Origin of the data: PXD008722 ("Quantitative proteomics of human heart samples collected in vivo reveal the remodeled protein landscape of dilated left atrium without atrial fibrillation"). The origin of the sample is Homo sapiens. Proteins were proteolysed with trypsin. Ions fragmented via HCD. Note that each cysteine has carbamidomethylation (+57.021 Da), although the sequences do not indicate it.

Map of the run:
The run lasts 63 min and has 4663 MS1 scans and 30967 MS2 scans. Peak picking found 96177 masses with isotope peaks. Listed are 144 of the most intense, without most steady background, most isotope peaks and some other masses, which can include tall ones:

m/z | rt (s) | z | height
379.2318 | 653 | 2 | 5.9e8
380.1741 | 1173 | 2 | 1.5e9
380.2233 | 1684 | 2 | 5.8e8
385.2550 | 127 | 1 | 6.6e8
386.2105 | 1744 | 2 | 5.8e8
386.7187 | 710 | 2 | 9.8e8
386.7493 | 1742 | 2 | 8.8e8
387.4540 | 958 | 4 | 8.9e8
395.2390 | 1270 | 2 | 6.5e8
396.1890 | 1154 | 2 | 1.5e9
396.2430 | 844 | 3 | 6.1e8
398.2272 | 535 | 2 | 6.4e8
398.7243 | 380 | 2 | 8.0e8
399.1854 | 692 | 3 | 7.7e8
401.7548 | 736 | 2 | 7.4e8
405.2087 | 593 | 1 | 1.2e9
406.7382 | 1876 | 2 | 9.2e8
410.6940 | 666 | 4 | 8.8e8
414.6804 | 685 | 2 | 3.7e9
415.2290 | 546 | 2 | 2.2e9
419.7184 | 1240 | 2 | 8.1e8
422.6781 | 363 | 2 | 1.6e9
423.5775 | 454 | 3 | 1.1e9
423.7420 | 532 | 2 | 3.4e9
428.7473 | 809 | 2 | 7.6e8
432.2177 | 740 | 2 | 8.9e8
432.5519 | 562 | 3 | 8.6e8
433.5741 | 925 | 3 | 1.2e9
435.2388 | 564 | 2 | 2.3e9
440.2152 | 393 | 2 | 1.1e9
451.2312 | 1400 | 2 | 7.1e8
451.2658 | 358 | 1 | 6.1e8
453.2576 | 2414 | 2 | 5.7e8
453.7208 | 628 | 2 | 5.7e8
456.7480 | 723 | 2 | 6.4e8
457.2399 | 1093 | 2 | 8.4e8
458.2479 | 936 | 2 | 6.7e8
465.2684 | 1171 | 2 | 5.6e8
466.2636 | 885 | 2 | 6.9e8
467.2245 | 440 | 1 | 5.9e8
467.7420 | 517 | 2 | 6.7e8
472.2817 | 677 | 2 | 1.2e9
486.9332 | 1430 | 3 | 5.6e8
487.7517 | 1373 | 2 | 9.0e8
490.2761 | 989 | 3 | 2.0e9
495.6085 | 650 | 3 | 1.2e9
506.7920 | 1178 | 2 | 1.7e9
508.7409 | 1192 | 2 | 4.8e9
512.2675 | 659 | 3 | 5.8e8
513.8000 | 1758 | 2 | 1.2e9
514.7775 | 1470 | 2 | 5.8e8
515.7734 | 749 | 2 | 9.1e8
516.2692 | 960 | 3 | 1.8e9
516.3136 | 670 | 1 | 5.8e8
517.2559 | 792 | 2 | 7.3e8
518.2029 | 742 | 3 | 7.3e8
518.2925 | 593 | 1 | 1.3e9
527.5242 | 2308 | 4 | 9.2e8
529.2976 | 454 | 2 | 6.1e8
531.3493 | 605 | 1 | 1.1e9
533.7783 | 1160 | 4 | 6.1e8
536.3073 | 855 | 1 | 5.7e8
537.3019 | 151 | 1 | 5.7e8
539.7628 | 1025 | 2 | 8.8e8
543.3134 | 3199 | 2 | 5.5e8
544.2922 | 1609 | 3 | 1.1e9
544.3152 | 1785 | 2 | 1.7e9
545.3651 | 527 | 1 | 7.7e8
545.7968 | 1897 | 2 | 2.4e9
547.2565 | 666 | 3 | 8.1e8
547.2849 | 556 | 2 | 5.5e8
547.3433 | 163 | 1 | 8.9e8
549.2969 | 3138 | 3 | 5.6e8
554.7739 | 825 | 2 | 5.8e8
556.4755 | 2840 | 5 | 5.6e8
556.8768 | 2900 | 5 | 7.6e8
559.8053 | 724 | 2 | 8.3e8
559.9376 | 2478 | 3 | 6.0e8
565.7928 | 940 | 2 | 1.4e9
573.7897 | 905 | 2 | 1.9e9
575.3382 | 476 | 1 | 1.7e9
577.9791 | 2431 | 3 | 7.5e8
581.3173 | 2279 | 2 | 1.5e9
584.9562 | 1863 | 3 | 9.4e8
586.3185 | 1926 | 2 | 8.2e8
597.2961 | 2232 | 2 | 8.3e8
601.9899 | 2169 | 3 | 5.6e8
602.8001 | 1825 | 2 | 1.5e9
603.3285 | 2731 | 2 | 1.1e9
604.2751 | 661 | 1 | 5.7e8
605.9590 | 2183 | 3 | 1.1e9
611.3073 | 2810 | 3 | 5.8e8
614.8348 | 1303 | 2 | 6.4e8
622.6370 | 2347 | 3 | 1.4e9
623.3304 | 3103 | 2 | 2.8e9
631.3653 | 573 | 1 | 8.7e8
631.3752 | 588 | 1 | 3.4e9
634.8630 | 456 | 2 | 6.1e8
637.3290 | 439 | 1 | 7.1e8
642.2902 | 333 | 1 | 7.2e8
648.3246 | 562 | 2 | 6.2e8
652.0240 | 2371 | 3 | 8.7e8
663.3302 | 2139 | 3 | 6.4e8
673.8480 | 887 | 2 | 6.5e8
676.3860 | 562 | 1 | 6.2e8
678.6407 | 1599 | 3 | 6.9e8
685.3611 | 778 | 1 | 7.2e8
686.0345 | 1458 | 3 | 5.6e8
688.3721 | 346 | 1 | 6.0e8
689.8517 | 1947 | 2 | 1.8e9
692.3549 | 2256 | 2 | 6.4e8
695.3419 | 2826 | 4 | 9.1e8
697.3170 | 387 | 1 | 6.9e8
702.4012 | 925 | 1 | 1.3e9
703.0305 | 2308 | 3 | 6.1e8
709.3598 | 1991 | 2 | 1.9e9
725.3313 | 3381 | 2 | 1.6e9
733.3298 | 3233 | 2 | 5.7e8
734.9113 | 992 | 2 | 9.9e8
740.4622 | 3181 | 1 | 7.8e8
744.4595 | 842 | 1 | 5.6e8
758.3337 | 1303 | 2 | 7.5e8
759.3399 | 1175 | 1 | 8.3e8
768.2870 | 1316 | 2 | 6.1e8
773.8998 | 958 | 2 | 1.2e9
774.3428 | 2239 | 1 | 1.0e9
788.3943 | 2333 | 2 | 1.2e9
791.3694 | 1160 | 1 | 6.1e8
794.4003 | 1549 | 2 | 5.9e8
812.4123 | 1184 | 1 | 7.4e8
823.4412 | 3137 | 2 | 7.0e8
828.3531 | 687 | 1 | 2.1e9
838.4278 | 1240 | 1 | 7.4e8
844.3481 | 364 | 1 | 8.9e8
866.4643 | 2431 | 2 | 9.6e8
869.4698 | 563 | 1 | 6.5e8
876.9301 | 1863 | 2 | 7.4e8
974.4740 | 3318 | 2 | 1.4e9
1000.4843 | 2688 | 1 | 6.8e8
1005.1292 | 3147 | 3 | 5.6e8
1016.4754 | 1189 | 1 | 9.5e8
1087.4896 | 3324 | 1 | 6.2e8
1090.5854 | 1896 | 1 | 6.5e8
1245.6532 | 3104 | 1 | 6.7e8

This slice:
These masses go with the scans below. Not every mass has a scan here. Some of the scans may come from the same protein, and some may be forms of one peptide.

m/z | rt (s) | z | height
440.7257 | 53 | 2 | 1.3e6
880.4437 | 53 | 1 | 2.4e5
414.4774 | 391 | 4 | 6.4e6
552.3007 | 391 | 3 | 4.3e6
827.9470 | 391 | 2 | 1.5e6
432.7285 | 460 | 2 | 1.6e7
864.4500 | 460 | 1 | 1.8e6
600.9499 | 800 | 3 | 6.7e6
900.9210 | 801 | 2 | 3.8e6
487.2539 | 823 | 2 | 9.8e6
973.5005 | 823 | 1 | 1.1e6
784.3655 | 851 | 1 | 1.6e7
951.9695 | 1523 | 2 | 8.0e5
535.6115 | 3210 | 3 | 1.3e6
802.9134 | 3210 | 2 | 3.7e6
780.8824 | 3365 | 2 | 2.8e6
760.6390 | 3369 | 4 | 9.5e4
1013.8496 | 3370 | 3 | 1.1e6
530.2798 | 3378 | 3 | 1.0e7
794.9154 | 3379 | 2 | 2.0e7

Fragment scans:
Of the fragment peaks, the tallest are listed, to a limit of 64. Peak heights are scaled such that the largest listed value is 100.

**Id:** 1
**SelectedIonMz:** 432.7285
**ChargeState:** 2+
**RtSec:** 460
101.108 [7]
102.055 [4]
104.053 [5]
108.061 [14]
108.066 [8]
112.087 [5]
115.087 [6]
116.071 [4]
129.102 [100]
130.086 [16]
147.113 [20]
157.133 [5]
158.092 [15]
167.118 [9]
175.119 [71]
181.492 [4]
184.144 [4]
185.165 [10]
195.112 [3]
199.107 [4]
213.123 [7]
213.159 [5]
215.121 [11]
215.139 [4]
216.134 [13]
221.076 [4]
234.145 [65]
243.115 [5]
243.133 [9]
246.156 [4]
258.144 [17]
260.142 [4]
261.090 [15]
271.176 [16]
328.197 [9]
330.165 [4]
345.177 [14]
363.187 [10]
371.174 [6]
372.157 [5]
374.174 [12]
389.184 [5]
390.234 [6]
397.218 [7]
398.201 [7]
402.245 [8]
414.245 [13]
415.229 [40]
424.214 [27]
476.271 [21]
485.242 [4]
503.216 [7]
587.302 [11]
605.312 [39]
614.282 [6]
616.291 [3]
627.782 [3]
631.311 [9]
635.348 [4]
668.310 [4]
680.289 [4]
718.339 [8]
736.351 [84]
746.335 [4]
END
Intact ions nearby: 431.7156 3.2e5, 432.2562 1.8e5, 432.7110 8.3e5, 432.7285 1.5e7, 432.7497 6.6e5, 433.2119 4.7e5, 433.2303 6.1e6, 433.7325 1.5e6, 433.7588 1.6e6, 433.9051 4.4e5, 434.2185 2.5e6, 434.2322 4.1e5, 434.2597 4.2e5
Match: KMELESK
Probability correct: 99%
Ion assignments: y1-H2O (129.102), y6 (736.351), y2 (234.145), y5 (605.312), p-NH3++ (424.214), y4 (476.271), y1 (147.113), y1-NH3 (130.086), internal ME (261.090), y3-H2O (345.177), y2-H2O (216.134), internal MEL (374.174), y5-H2O (587.302), y3 (363.187), b5 (631.311), internal EL (243.133), b6 (718.339), a1 (101.108), internal MELE (503.216), b5-NH3 (614.282), b3-H2O (371.174), b3-NH3 (372.157), b2-NH3 (243.115), b3 (389.184), immonium M (104.053), internal EL-CO (215.139), internal LES (330.165), b2 (260.142), immonium E (102.055), b4-NH3 (485.242)

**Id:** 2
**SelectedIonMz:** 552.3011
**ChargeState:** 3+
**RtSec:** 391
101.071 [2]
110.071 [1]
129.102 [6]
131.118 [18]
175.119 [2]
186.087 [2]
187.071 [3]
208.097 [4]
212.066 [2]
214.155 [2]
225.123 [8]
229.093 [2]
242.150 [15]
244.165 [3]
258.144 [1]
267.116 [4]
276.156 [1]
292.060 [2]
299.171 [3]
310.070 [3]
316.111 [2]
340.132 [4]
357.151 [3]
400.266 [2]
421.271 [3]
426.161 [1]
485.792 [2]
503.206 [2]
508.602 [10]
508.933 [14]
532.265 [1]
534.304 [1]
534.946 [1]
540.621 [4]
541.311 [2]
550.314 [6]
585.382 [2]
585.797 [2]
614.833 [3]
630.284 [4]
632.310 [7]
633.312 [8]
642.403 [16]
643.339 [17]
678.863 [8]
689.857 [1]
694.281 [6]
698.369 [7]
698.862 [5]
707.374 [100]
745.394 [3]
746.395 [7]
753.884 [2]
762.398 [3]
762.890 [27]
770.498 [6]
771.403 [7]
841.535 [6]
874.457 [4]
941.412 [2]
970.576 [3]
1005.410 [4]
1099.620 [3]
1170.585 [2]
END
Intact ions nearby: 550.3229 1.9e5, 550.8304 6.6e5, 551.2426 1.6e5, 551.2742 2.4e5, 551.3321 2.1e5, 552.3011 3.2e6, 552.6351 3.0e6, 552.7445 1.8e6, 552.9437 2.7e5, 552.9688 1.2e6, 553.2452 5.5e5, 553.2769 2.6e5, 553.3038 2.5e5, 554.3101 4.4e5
Match: LQGAGEEEAKGGKRPK
Probability correct: 99%
Ion assignments: y14++ (707.374), y15-NH3++ (762.890), y6 (642.403), b2 (242.150), b2-NH3 (225.123), y13++ (678.863), y15++ (771.403), y14-H2O++ (698.369), y10++ (550.314), y1-H2O (129.102), y7 (770.498), y8 (841.535), y14-NH3++ (698.862), y9 (970.576), y10 (1099.620), b3 (299.171), y2 (244.165), y15-H2O++ (762.398), internal GE (187.071), y11++ (614.833), y8++ (421.271), immonium Q (101.071), y5 (585.382), y9++ (485.792), a2 (214.155), y3 (400.266), y10-H2O++ (541.311), internal QG (186.087), internal GEE (316.111)

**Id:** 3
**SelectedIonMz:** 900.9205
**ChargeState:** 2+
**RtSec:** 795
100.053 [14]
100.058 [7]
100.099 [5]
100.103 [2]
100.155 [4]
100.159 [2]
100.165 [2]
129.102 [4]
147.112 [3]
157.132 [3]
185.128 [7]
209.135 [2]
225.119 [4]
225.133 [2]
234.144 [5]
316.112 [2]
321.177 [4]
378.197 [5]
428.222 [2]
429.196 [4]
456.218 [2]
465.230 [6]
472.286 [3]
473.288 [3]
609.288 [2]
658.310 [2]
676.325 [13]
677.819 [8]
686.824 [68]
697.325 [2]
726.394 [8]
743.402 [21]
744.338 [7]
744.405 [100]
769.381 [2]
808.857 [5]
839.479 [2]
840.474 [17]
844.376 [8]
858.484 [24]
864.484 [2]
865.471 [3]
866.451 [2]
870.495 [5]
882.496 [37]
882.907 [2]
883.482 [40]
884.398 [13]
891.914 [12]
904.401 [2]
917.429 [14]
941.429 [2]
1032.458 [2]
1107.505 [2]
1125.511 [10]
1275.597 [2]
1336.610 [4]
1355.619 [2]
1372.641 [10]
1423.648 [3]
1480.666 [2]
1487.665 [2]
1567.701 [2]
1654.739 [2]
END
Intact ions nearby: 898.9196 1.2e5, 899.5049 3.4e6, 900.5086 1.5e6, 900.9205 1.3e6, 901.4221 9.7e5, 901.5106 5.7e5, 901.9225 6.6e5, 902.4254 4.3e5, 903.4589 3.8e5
Match: IAEDPSRDGPSPNSGSSK
Probability correct: 99%
Ion assignments: y14++ (686.824), y10 (917.429), y7 (676.325), p-H2O++ (891.914), b11 (1125.511), y14 (1372.641), y17++ (844.376), y14-H2O++ (677.819), y15++ (744.338), b2 (185.128), y5 (465.230), y2 (234.144), y4 (378.197), y16++ (808.857), b4 (429.196), y3 (321.177), b13 (1336.610), y1-H2O (129.102), y1 (147.112), a2 (157.132), b14 (1423.648), b11-H2O (1107.505), b16 (1567.701), internal DPSR (456.218), b15 (1480.666), y11 (1032.458), y14-NH3 (1355.619), b7 (769.381), y7-H2O (658.310), internal AED (316.112), y13 (1275.597), y15 (1487.665), b17 (1654.739), b9 (941.429)

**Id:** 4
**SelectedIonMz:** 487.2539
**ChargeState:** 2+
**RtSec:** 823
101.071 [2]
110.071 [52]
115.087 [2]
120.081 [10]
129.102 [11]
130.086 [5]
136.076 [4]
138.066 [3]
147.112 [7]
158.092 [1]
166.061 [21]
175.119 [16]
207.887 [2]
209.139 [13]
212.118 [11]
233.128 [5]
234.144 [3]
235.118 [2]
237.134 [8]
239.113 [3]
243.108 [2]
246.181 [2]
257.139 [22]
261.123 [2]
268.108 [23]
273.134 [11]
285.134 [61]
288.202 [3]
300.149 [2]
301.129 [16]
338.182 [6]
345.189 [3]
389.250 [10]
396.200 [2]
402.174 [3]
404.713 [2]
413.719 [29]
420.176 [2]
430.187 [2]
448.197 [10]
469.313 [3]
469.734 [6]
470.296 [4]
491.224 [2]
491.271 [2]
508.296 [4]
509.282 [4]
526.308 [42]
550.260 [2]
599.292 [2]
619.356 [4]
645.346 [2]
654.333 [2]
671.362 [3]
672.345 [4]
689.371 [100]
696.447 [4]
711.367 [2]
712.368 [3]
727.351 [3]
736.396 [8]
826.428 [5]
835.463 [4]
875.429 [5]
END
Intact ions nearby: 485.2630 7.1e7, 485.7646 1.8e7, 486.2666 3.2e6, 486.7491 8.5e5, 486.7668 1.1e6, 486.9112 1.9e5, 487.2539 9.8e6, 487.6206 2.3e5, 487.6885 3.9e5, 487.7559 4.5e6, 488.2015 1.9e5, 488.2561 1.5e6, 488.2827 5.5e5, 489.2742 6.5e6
Match: FHYHTLR
Probability correct: 99%
Ion assignments: y5 (689.371), b2 (285.134), immonium H (110.071), y4 (526.308), y6++ (413.719), a2 (257.139), y1 (175.119), internal HY (301.129), internal HY-CO (273.134), immonium F (120.081), b3 (448.197), y3 (389.250), y6 (826.428), immonium Y (136.076), y5-NH3 (672.345), y4-NH3 (509.282), y4-H2O (508.296), internal YHT (402.174), internal HT (239.113), y2 (288.202), y5++ (345.189), y5-H2O (671.362), y6-H2O++ (404.713), b3-H2O (430.187), y1-NH3 (158.092)
Probable co-eluting peptide: HVTFNQVK, 2+, precursor 486.77. Ions: y1 (147.112), b2 (237.134), y2 (246.181), b3 (338.182), b5 (599.292), b6 (727.351), y6 (736.396), y7 (835.463)

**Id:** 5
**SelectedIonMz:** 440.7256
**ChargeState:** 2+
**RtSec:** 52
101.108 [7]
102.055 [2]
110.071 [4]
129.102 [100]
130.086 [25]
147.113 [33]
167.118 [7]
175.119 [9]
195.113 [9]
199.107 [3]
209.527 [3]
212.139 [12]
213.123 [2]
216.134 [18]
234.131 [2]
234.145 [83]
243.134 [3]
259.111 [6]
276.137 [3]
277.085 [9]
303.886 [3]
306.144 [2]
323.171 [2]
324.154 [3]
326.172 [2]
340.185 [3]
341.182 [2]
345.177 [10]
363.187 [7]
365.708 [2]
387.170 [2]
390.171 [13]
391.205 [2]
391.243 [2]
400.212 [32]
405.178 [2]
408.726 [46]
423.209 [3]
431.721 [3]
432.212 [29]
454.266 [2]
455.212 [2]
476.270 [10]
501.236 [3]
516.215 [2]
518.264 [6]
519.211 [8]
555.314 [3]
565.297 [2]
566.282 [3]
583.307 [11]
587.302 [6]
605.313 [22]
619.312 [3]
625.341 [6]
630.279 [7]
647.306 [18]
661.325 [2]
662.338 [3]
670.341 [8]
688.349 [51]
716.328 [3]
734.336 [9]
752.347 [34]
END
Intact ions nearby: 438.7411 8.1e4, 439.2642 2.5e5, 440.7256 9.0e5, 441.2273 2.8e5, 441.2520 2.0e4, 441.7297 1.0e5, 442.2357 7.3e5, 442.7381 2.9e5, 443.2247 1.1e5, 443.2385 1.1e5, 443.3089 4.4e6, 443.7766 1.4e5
Compared with scan 1, the neutral mass is about 15.99 Da heavier. Shared peaks include that scan's y1, y2, y3, y4 and y5. Shifted by that mass: scan 1's b2 to 276.137, b3 to 405.178, b5 to 647.306, b6 to 734.336, y6 to 752.347.
Match: KM[Oxidation]ELESK
Probability correct: 99%
Ion assignments: y1-H2O (129.102), y2 (234.145), y6-CH4SO (688.349), p-CH4SO++ (408.726), y6 (752.347), y1 (147.113), p-NH3++ (432.212), y1-NH3 (130.086), y5 (605.313), y2-H2O (216.134), b5 (647.306), internal M[Oxidation]EL (390.171), b2-CH4SO (212.139), b5-CH4SO (583.307), y4 (476.270), y3-H2O (345.177), internal M[Oxidation]E (277.085), b6 (734.336), internal M[Oxidation]ELE (519.211), b6-CH4SO (670.341), y3 (363.187), a1 (101.108), b5-NH3 (630.279), y5-H2O (587.302), b4 (518.264), b2-NH3 (259.111), b2 (276.137), b5++ (324.154), p-H2O++ (431.721), internal EL (243.134), a5 (619.312), b6-H2O (716.328), b4-NH3 (501.236), b3 (405.178), immonium E (102.055), b3-CH4SO (341.182), b3-H2O (387.170), b4-CH4SO (454.266)

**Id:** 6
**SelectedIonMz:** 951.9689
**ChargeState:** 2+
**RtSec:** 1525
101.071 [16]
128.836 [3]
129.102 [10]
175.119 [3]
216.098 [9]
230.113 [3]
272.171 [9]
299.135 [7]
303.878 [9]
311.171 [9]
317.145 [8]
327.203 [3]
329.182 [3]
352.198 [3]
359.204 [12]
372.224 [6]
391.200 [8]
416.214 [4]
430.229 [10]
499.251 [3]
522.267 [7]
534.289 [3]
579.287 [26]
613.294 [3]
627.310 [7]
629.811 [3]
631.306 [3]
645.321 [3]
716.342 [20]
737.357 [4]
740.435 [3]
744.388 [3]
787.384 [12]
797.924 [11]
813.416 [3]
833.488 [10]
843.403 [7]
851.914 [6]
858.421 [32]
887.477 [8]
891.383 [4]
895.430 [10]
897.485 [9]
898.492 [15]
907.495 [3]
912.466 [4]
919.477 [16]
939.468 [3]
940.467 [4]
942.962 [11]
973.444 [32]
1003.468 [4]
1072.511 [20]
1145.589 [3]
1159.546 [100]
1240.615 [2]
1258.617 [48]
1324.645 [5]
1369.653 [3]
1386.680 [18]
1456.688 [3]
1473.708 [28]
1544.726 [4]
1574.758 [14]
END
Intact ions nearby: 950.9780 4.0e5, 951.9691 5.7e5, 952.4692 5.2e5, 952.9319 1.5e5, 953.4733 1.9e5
Match: ISQTSQVSVDAAHGYSPR
Probability correct: 99%
Ion assignments: y11 (1159.546), y12 (1258.617), y8 (858.421), y9 (973.444), y14 (1473.708), y5 (579.287), y6 (716.342), y10 (1072.511), y13 (1386.680), immonium Q (101.071), y15 (1574.758), y7 (787.384), y3 (359.204), p-H2O++ (942.962), b4 (430.229), y17++ (895.430), internal SQ (216.098), y2 (272.171), b3-H2O (311.171), internal SQT (317.145), y4 (522.267), y16-NH3++ (843.403), b6-H2O (627.310), internal SQT-H2O (299.135), y16++ (851.914), b13 (1324.645), internal TSQV (416.214), b15 (1544.726), y14++ (737.357), b5-H2O (499.251), b6 (645.321), b3 (329.182), y1 (175.119), y12++ (629.811), internal QT (230.113), y13-NH3 (1369.653), b7 (744.388), b8-H2O (813.416), y14-NH3 (1456.688), y12-H2O (1240.615)

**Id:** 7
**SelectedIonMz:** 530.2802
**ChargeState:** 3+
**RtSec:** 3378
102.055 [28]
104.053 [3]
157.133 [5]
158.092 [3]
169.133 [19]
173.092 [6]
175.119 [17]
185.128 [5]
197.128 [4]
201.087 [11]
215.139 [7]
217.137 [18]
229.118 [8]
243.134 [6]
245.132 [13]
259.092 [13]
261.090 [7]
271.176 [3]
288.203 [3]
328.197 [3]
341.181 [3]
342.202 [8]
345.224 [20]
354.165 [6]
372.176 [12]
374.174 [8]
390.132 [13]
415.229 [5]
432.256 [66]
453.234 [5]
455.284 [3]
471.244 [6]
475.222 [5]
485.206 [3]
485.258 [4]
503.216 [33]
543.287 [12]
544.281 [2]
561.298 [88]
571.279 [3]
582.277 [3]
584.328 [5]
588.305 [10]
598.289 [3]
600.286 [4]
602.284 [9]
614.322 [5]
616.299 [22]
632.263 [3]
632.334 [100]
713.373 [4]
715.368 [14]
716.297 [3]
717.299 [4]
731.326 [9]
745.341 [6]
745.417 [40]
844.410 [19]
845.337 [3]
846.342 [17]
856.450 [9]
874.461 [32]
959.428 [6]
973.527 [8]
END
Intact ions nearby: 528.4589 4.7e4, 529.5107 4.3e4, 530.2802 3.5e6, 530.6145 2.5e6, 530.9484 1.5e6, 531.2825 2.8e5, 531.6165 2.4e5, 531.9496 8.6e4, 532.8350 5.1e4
Match: LMEEIVELAESGIR
Probability correct: 99%
Ion assignments: y6 (632.334), y5 (561.298), y4 (432.256), y7 (745.417), b4 (503.216), y8 (874.461), immonium E (102.055), b5 (616.299), y3 (345.224), b7 (844.410), a2 (217.137), y1 (175.119), b6 (715.368), internal MEE (390.132), internal EE (259.092), b2 (245.132), internal EEI (372.176), y5-H2O (543.287), internal AE (201.087), a5 (588.305), y8-H2O (856.450), b3 (374.174), internal VE (229.118), internal EIV (342.202), y9 (973.527), internal EI-CO (215.139), internal ME (261.090), internal AE-CO (173.092), internal EEIV (471.244), internal EEI-H2O (354.165), internal EI (243.134), y6-H2O (614.322), internal LA-CO (157.133), internal LA (185.128), y4-NH3 (415.229), a4 (475.222), y1-NH3 (158.092), b5-H2O (598.289), b4-H2O (485.206), y2-NH3 (271.176), y2 (288.203), y3-NH3 (328.197), internal IVEL (455.284), immonium M (104.053)

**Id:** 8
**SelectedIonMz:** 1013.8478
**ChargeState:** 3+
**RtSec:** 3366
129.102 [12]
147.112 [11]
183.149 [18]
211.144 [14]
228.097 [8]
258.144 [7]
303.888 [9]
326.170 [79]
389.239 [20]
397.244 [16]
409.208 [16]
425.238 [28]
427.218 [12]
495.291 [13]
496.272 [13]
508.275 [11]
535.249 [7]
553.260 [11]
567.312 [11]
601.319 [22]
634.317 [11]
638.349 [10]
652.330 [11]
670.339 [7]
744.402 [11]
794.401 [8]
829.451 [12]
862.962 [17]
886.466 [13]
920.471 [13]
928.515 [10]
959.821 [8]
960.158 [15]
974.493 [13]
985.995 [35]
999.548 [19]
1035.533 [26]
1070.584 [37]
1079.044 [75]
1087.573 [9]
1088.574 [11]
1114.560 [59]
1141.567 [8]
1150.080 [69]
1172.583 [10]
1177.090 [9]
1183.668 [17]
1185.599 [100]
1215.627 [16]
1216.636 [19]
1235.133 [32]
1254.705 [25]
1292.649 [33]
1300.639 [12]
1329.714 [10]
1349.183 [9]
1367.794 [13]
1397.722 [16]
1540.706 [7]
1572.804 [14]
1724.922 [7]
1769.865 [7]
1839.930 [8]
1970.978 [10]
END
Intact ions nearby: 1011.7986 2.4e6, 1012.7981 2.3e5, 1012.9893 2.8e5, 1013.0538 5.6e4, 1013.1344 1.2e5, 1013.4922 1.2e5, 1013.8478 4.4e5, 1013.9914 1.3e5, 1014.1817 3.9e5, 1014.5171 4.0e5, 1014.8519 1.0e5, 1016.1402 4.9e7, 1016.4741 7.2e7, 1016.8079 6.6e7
Match: GSTPLDVAAASVMDNNELALALREPDLEK
Probability correct: 99%
Ion assignments: y22++ (1185.599), internal PLD (326.170), y19++ (1079.044), y21++ (1150.080), y20++ (1114.560), y9 (1070.584), y17++ (985.995), y24++ (1292.649), y23++ (1235.133), internal PLDV (425.238), y18++ (1035.533), y11 (1254.705), y5 (601.319), y3 (389.239), y8 (999.548), internal PL-CO (183.149), y10 (1183.668), y15++ (862.962), y26++ (1397.722), internal PL (211.144), y12 (1367.794), y7 (886.466), internal PLDVA (496.272), y16++ (920.471), y1-H2O (129.102), internal TPLD (427.218), b7-H2O (652.330), y1 (147.112), internal PLDVAA (567.312), b6-H2O (553.260), y17 (1970.978), y22-NH3++ (1177.090), y25++ (1349.183), y16 (1839.930), b3-H2O (228.097), y21-NH3++ (1141.567), b9-H2O (794.401), y15 (1724.922), b7 (670.339), y2-H2O (258.144)

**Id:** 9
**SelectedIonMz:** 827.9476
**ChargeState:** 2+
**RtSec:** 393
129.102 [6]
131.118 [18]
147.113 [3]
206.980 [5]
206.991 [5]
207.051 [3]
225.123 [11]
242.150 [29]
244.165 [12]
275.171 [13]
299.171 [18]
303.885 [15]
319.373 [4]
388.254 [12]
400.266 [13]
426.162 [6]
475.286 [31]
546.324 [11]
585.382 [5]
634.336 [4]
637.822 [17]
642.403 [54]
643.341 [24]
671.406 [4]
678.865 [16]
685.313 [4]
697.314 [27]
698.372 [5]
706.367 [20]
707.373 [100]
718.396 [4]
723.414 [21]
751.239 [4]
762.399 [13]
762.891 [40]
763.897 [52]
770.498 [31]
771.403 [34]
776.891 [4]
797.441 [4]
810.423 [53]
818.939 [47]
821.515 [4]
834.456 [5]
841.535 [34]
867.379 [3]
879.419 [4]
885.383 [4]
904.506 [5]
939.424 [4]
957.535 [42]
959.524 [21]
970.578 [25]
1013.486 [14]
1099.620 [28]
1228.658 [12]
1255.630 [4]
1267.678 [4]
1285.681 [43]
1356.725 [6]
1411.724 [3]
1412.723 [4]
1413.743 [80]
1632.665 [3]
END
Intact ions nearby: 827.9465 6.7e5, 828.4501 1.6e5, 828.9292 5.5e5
Same neutral mass as scan 2, at another charge and at about the same time. The peaks in common include scan 2's y6, y7, y8, y9, y10, y13++, y14++ and y15++.
Match: LQGAGEEEAKGGKRPK
Probability correct: 99%
Ion assignments: y14++ (707.373), y14 (1413.743), y6 (642.403), p-H2O++ (818.939), y12 (1285.681), y15-NH3++ (762.891), y8 (841.535), y15++ (771.403), y7 (770.498), b2 (242.150), y10 (1099.620), y9 (970.578), y12++ (643.341), b14++ (706.367), b3 (299.171), y13++ (678.865), b10 (1013.486), y15-H2O++ (762.399), y3 (400.266), y11 (1228.658), y2 (244.165), b2-NH3 (225.123), y1-H2O (129.102), y13 (1356.725), y5 (585.382), y14-H2O++ (698.372), b14 isotope (1412.723), b13 (1255.630), y12-H2O++ (634.336), b7 (685.313), y12-H2O (1267.678), b14 (1411.724), y1 (147.113), b9-H2O (867.379)

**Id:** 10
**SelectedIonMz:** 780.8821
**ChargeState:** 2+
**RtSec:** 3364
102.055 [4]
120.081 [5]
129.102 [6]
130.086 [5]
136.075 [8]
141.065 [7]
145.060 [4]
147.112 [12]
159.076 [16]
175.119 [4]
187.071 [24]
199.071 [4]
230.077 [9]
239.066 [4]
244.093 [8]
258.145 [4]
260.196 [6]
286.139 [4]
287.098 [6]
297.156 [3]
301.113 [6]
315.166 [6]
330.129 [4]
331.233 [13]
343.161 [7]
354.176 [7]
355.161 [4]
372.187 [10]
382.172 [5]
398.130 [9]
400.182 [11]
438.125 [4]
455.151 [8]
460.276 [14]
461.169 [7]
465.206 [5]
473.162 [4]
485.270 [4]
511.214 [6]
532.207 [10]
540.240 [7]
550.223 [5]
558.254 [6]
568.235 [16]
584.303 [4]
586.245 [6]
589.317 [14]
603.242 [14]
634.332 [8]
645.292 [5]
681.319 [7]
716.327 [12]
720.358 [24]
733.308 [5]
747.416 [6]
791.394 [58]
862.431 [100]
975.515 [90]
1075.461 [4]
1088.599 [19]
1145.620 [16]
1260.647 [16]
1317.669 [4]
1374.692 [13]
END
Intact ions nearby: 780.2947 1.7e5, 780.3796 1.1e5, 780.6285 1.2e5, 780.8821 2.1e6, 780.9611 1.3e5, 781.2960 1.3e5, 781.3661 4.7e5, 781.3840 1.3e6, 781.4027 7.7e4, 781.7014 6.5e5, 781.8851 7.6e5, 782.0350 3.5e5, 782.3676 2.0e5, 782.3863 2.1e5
Match: GEGGN[Deamidated]GLLAAMEEAIK
Probability correct: 99%
Ion assignments: y8 (862.431), y9 (975.515), y7 (791.394), y6 (720.358), b2 (187.071), y10 (1088.599), a2 (159.076), b7-H2O (568.235), y12 (1260.647), y11 (1145.620), y4 (460.276), y5 (589.317), y14 (1374.692), y3 (331.233), y1 (147.112), b5-H2O (398.130), internal GGN[Deamidated] (230.077), b6-H2O (455.151), b3 (244.093), b8-H2O (681.319), internal GN[Deamidated]GL (343.161), internal AMEE (461.169), a7 (558.254), y2 (260.196), b7 (586.245), internal GGN[Deamidated]G (287.098), y1-H2O (129.102), b4 (301.113), y1-NH3 (130.086), y13 (1317.669), internal N[Deamidated]GL (286.139), b6 (473.162), internal EEA (330.129), immonium E (102.055)

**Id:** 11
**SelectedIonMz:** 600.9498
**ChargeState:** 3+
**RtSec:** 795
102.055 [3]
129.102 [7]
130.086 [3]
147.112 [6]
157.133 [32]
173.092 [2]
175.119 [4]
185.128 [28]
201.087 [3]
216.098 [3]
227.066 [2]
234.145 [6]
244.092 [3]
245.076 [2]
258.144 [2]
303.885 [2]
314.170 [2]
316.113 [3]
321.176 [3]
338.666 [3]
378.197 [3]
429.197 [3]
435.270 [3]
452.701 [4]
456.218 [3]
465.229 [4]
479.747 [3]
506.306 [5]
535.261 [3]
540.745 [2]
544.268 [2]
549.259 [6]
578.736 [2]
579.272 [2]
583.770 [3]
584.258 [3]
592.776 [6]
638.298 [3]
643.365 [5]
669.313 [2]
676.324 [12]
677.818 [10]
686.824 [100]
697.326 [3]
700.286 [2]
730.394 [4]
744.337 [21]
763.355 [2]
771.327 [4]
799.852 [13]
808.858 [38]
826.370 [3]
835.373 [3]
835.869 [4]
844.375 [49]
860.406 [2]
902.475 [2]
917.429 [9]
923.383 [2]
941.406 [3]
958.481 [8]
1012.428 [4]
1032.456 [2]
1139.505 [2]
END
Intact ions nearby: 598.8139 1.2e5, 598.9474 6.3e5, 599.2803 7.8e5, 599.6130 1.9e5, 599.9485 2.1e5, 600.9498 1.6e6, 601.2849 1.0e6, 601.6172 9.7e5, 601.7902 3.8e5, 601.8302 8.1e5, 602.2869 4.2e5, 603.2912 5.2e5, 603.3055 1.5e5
The same neutral mass as scan 3, at another charge and at about the same time. The peaks in common include scan 3's y5, y7, y10, y11, y14++, y15++, y16++ and y17++.
Match: IAEDPSRDGPSPNSGSSK
Probability correct: 99%
Ion assignments: y14++ (686.824), y17++ (844.375), y16++ (808.858), a2 (157.133), b2 (185.128), y15++ (744.337), y16-H2O++ (799.852), y7 (676.324), y14-H2O++ (677.818), y10 (917.429), y1-H2O (129.102), y1 (147.112), y2 (234.145), y17-NH3++ (835.869), y5 (465.229), internal AE (201.087), y17-H2O++ (835.373), y13++ (638.298), internal DPSR (456.218), y7++ (338.666), y4 (378.197), immonium E (102.055), y3 (321.176), b4 (429.197), y1-NH3 (130.086), internal AED (316.113), y9 (860.406), y11 (1032.456), internal ED-H2O (227.066), y8 (763.355), internal AE-CO (173.092), internal ED (245.076), y6 (579.272), b3 (314.170)

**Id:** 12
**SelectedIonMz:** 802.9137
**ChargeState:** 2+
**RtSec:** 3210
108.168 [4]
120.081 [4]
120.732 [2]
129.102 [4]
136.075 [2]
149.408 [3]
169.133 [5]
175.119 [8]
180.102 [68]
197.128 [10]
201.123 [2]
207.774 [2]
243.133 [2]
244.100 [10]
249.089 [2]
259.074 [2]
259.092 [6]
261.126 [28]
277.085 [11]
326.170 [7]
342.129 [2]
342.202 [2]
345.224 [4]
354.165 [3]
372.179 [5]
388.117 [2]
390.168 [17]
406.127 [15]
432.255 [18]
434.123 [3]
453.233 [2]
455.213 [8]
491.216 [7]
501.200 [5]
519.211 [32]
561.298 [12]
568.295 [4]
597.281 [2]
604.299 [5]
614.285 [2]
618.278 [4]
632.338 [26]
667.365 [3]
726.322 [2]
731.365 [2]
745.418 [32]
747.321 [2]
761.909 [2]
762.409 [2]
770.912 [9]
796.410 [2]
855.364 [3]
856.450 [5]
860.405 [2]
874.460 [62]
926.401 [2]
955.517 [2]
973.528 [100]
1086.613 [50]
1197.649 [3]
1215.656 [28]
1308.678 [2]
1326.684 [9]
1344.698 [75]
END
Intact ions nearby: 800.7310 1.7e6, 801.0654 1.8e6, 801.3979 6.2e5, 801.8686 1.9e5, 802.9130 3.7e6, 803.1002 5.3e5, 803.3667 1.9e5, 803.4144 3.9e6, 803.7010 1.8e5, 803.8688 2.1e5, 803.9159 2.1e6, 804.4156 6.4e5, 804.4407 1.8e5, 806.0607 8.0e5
Against scan 7, the neutral mass is about 15.99 Da heavier. Recurring here: that scan's y1, y3, y4, y5, y6, y7, y8 and y9. Moved by the same mass: that scan's b2 to 261.126, b3 to 390.168, b4 to 519.211, b6 to 731.365, b7 to 860.405.
Match: LM[Oxidation]EEIVELAESGIR
Probability correct: 99%
Ion assignments: y9 (973.528), y12 (1344.698), y8 (874.460), y10 (1086.613), b4 (519.211), y7 (745.418), b2 (261.126), y11 (1215.656), y6 (632.338), y4 (432.255), b3 (390.168), internal M[Oxidation]EE (406.127), y5 (561.298), internal M[Oxidation]E (277.085), b2-CH4SO (197.128), p-CH4SO++ (770.912), y12-H2O (1326.684), y1 (175.119), b4-CH4SO (455.213), b3-CH4SO (326.170), a4 (491.216), internal EE (259.092), internal EEI (372.179), y8-H2O (856.450), b4-H2O (501.200), y3 (345.224), b5-CH4SO (568.295), y11-H2O (1197.649), internal EEI-H2O (354.165), b6-CH4SO (667.365), b6 (731.365), internal M[Oxidation]EE-H2O (388.117), internal M[Oxidation]E-H2O (259.074), b5-H2O (614.285), b7-CH4SO (796.410), internal EIV (342.202), internal EI (243.133), internal M[Oxidation]E-CO (249.089), y9-H2O (955.517), b7 (860.405)

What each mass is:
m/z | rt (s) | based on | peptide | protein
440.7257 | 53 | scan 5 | KM[Oxidation]ELESK | RYR2
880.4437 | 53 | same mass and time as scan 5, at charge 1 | KM[Oxidation]ELESK | RYR2
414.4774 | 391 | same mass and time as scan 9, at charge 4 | LQGAGEEEAKGGKRPK | RYR2
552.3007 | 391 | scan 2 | LQGAGEEEAKGGKRPK | RYR2
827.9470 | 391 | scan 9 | LQGAGEEEAKGGKRPK | RYR2
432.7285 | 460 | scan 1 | KMELESK | RYR2
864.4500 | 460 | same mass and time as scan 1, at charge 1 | KMELESK | RYR2
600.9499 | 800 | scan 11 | IAEDPSRDGPSPNSGSSK | RYR2
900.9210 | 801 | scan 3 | IAEDPSRDGPSPNSGSSK | RYR2
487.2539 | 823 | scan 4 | FHYHTLR | RYR2 (or a close relative)
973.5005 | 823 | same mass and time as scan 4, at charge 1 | FHYHTLR | RYR2 (or a close relative)
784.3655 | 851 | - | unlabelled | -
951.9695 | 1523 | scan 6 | ISQTSQVSVDAAHGYSPR | RYR2
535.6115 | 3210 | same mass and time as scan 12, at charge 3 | LM[Oxidation]EEIVELAESGIR | RYR2
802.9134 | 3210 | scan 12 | LM[Oxidation]EEIVELAESGIR | RYR2
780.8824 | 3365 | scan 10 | GEGGN[Deamidated]GLLAAMEEAIK | RYR2
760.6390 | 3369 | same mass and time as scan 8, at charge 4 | GSTPLDVAAASVMDNNELALALREPDLEK | RYR2
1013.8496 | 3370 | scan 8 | GSTPLDVAAASVMDNNELALALREPDLEK | RYR2
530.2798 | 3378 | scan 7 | LMEEIVELAESGIR | RYR2
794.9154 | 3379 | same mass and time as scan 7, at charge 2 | LMEEIVELAESGIR | RYR2

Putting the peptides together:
- Scans 1, 2, 3, 4, 5, 6, 7, 8, 9, 10, 11 and 12: 8 peptides of Ryanodine receptor 2 (RYR2, Q92736). These scans cover residues 1653-1659, 1875-1890, 2236-2264, 2337-2370, 2807-2824, 2857-2863 and 3214-3227 of its 4967 residues. 1 of the peptides could also come from a close relative.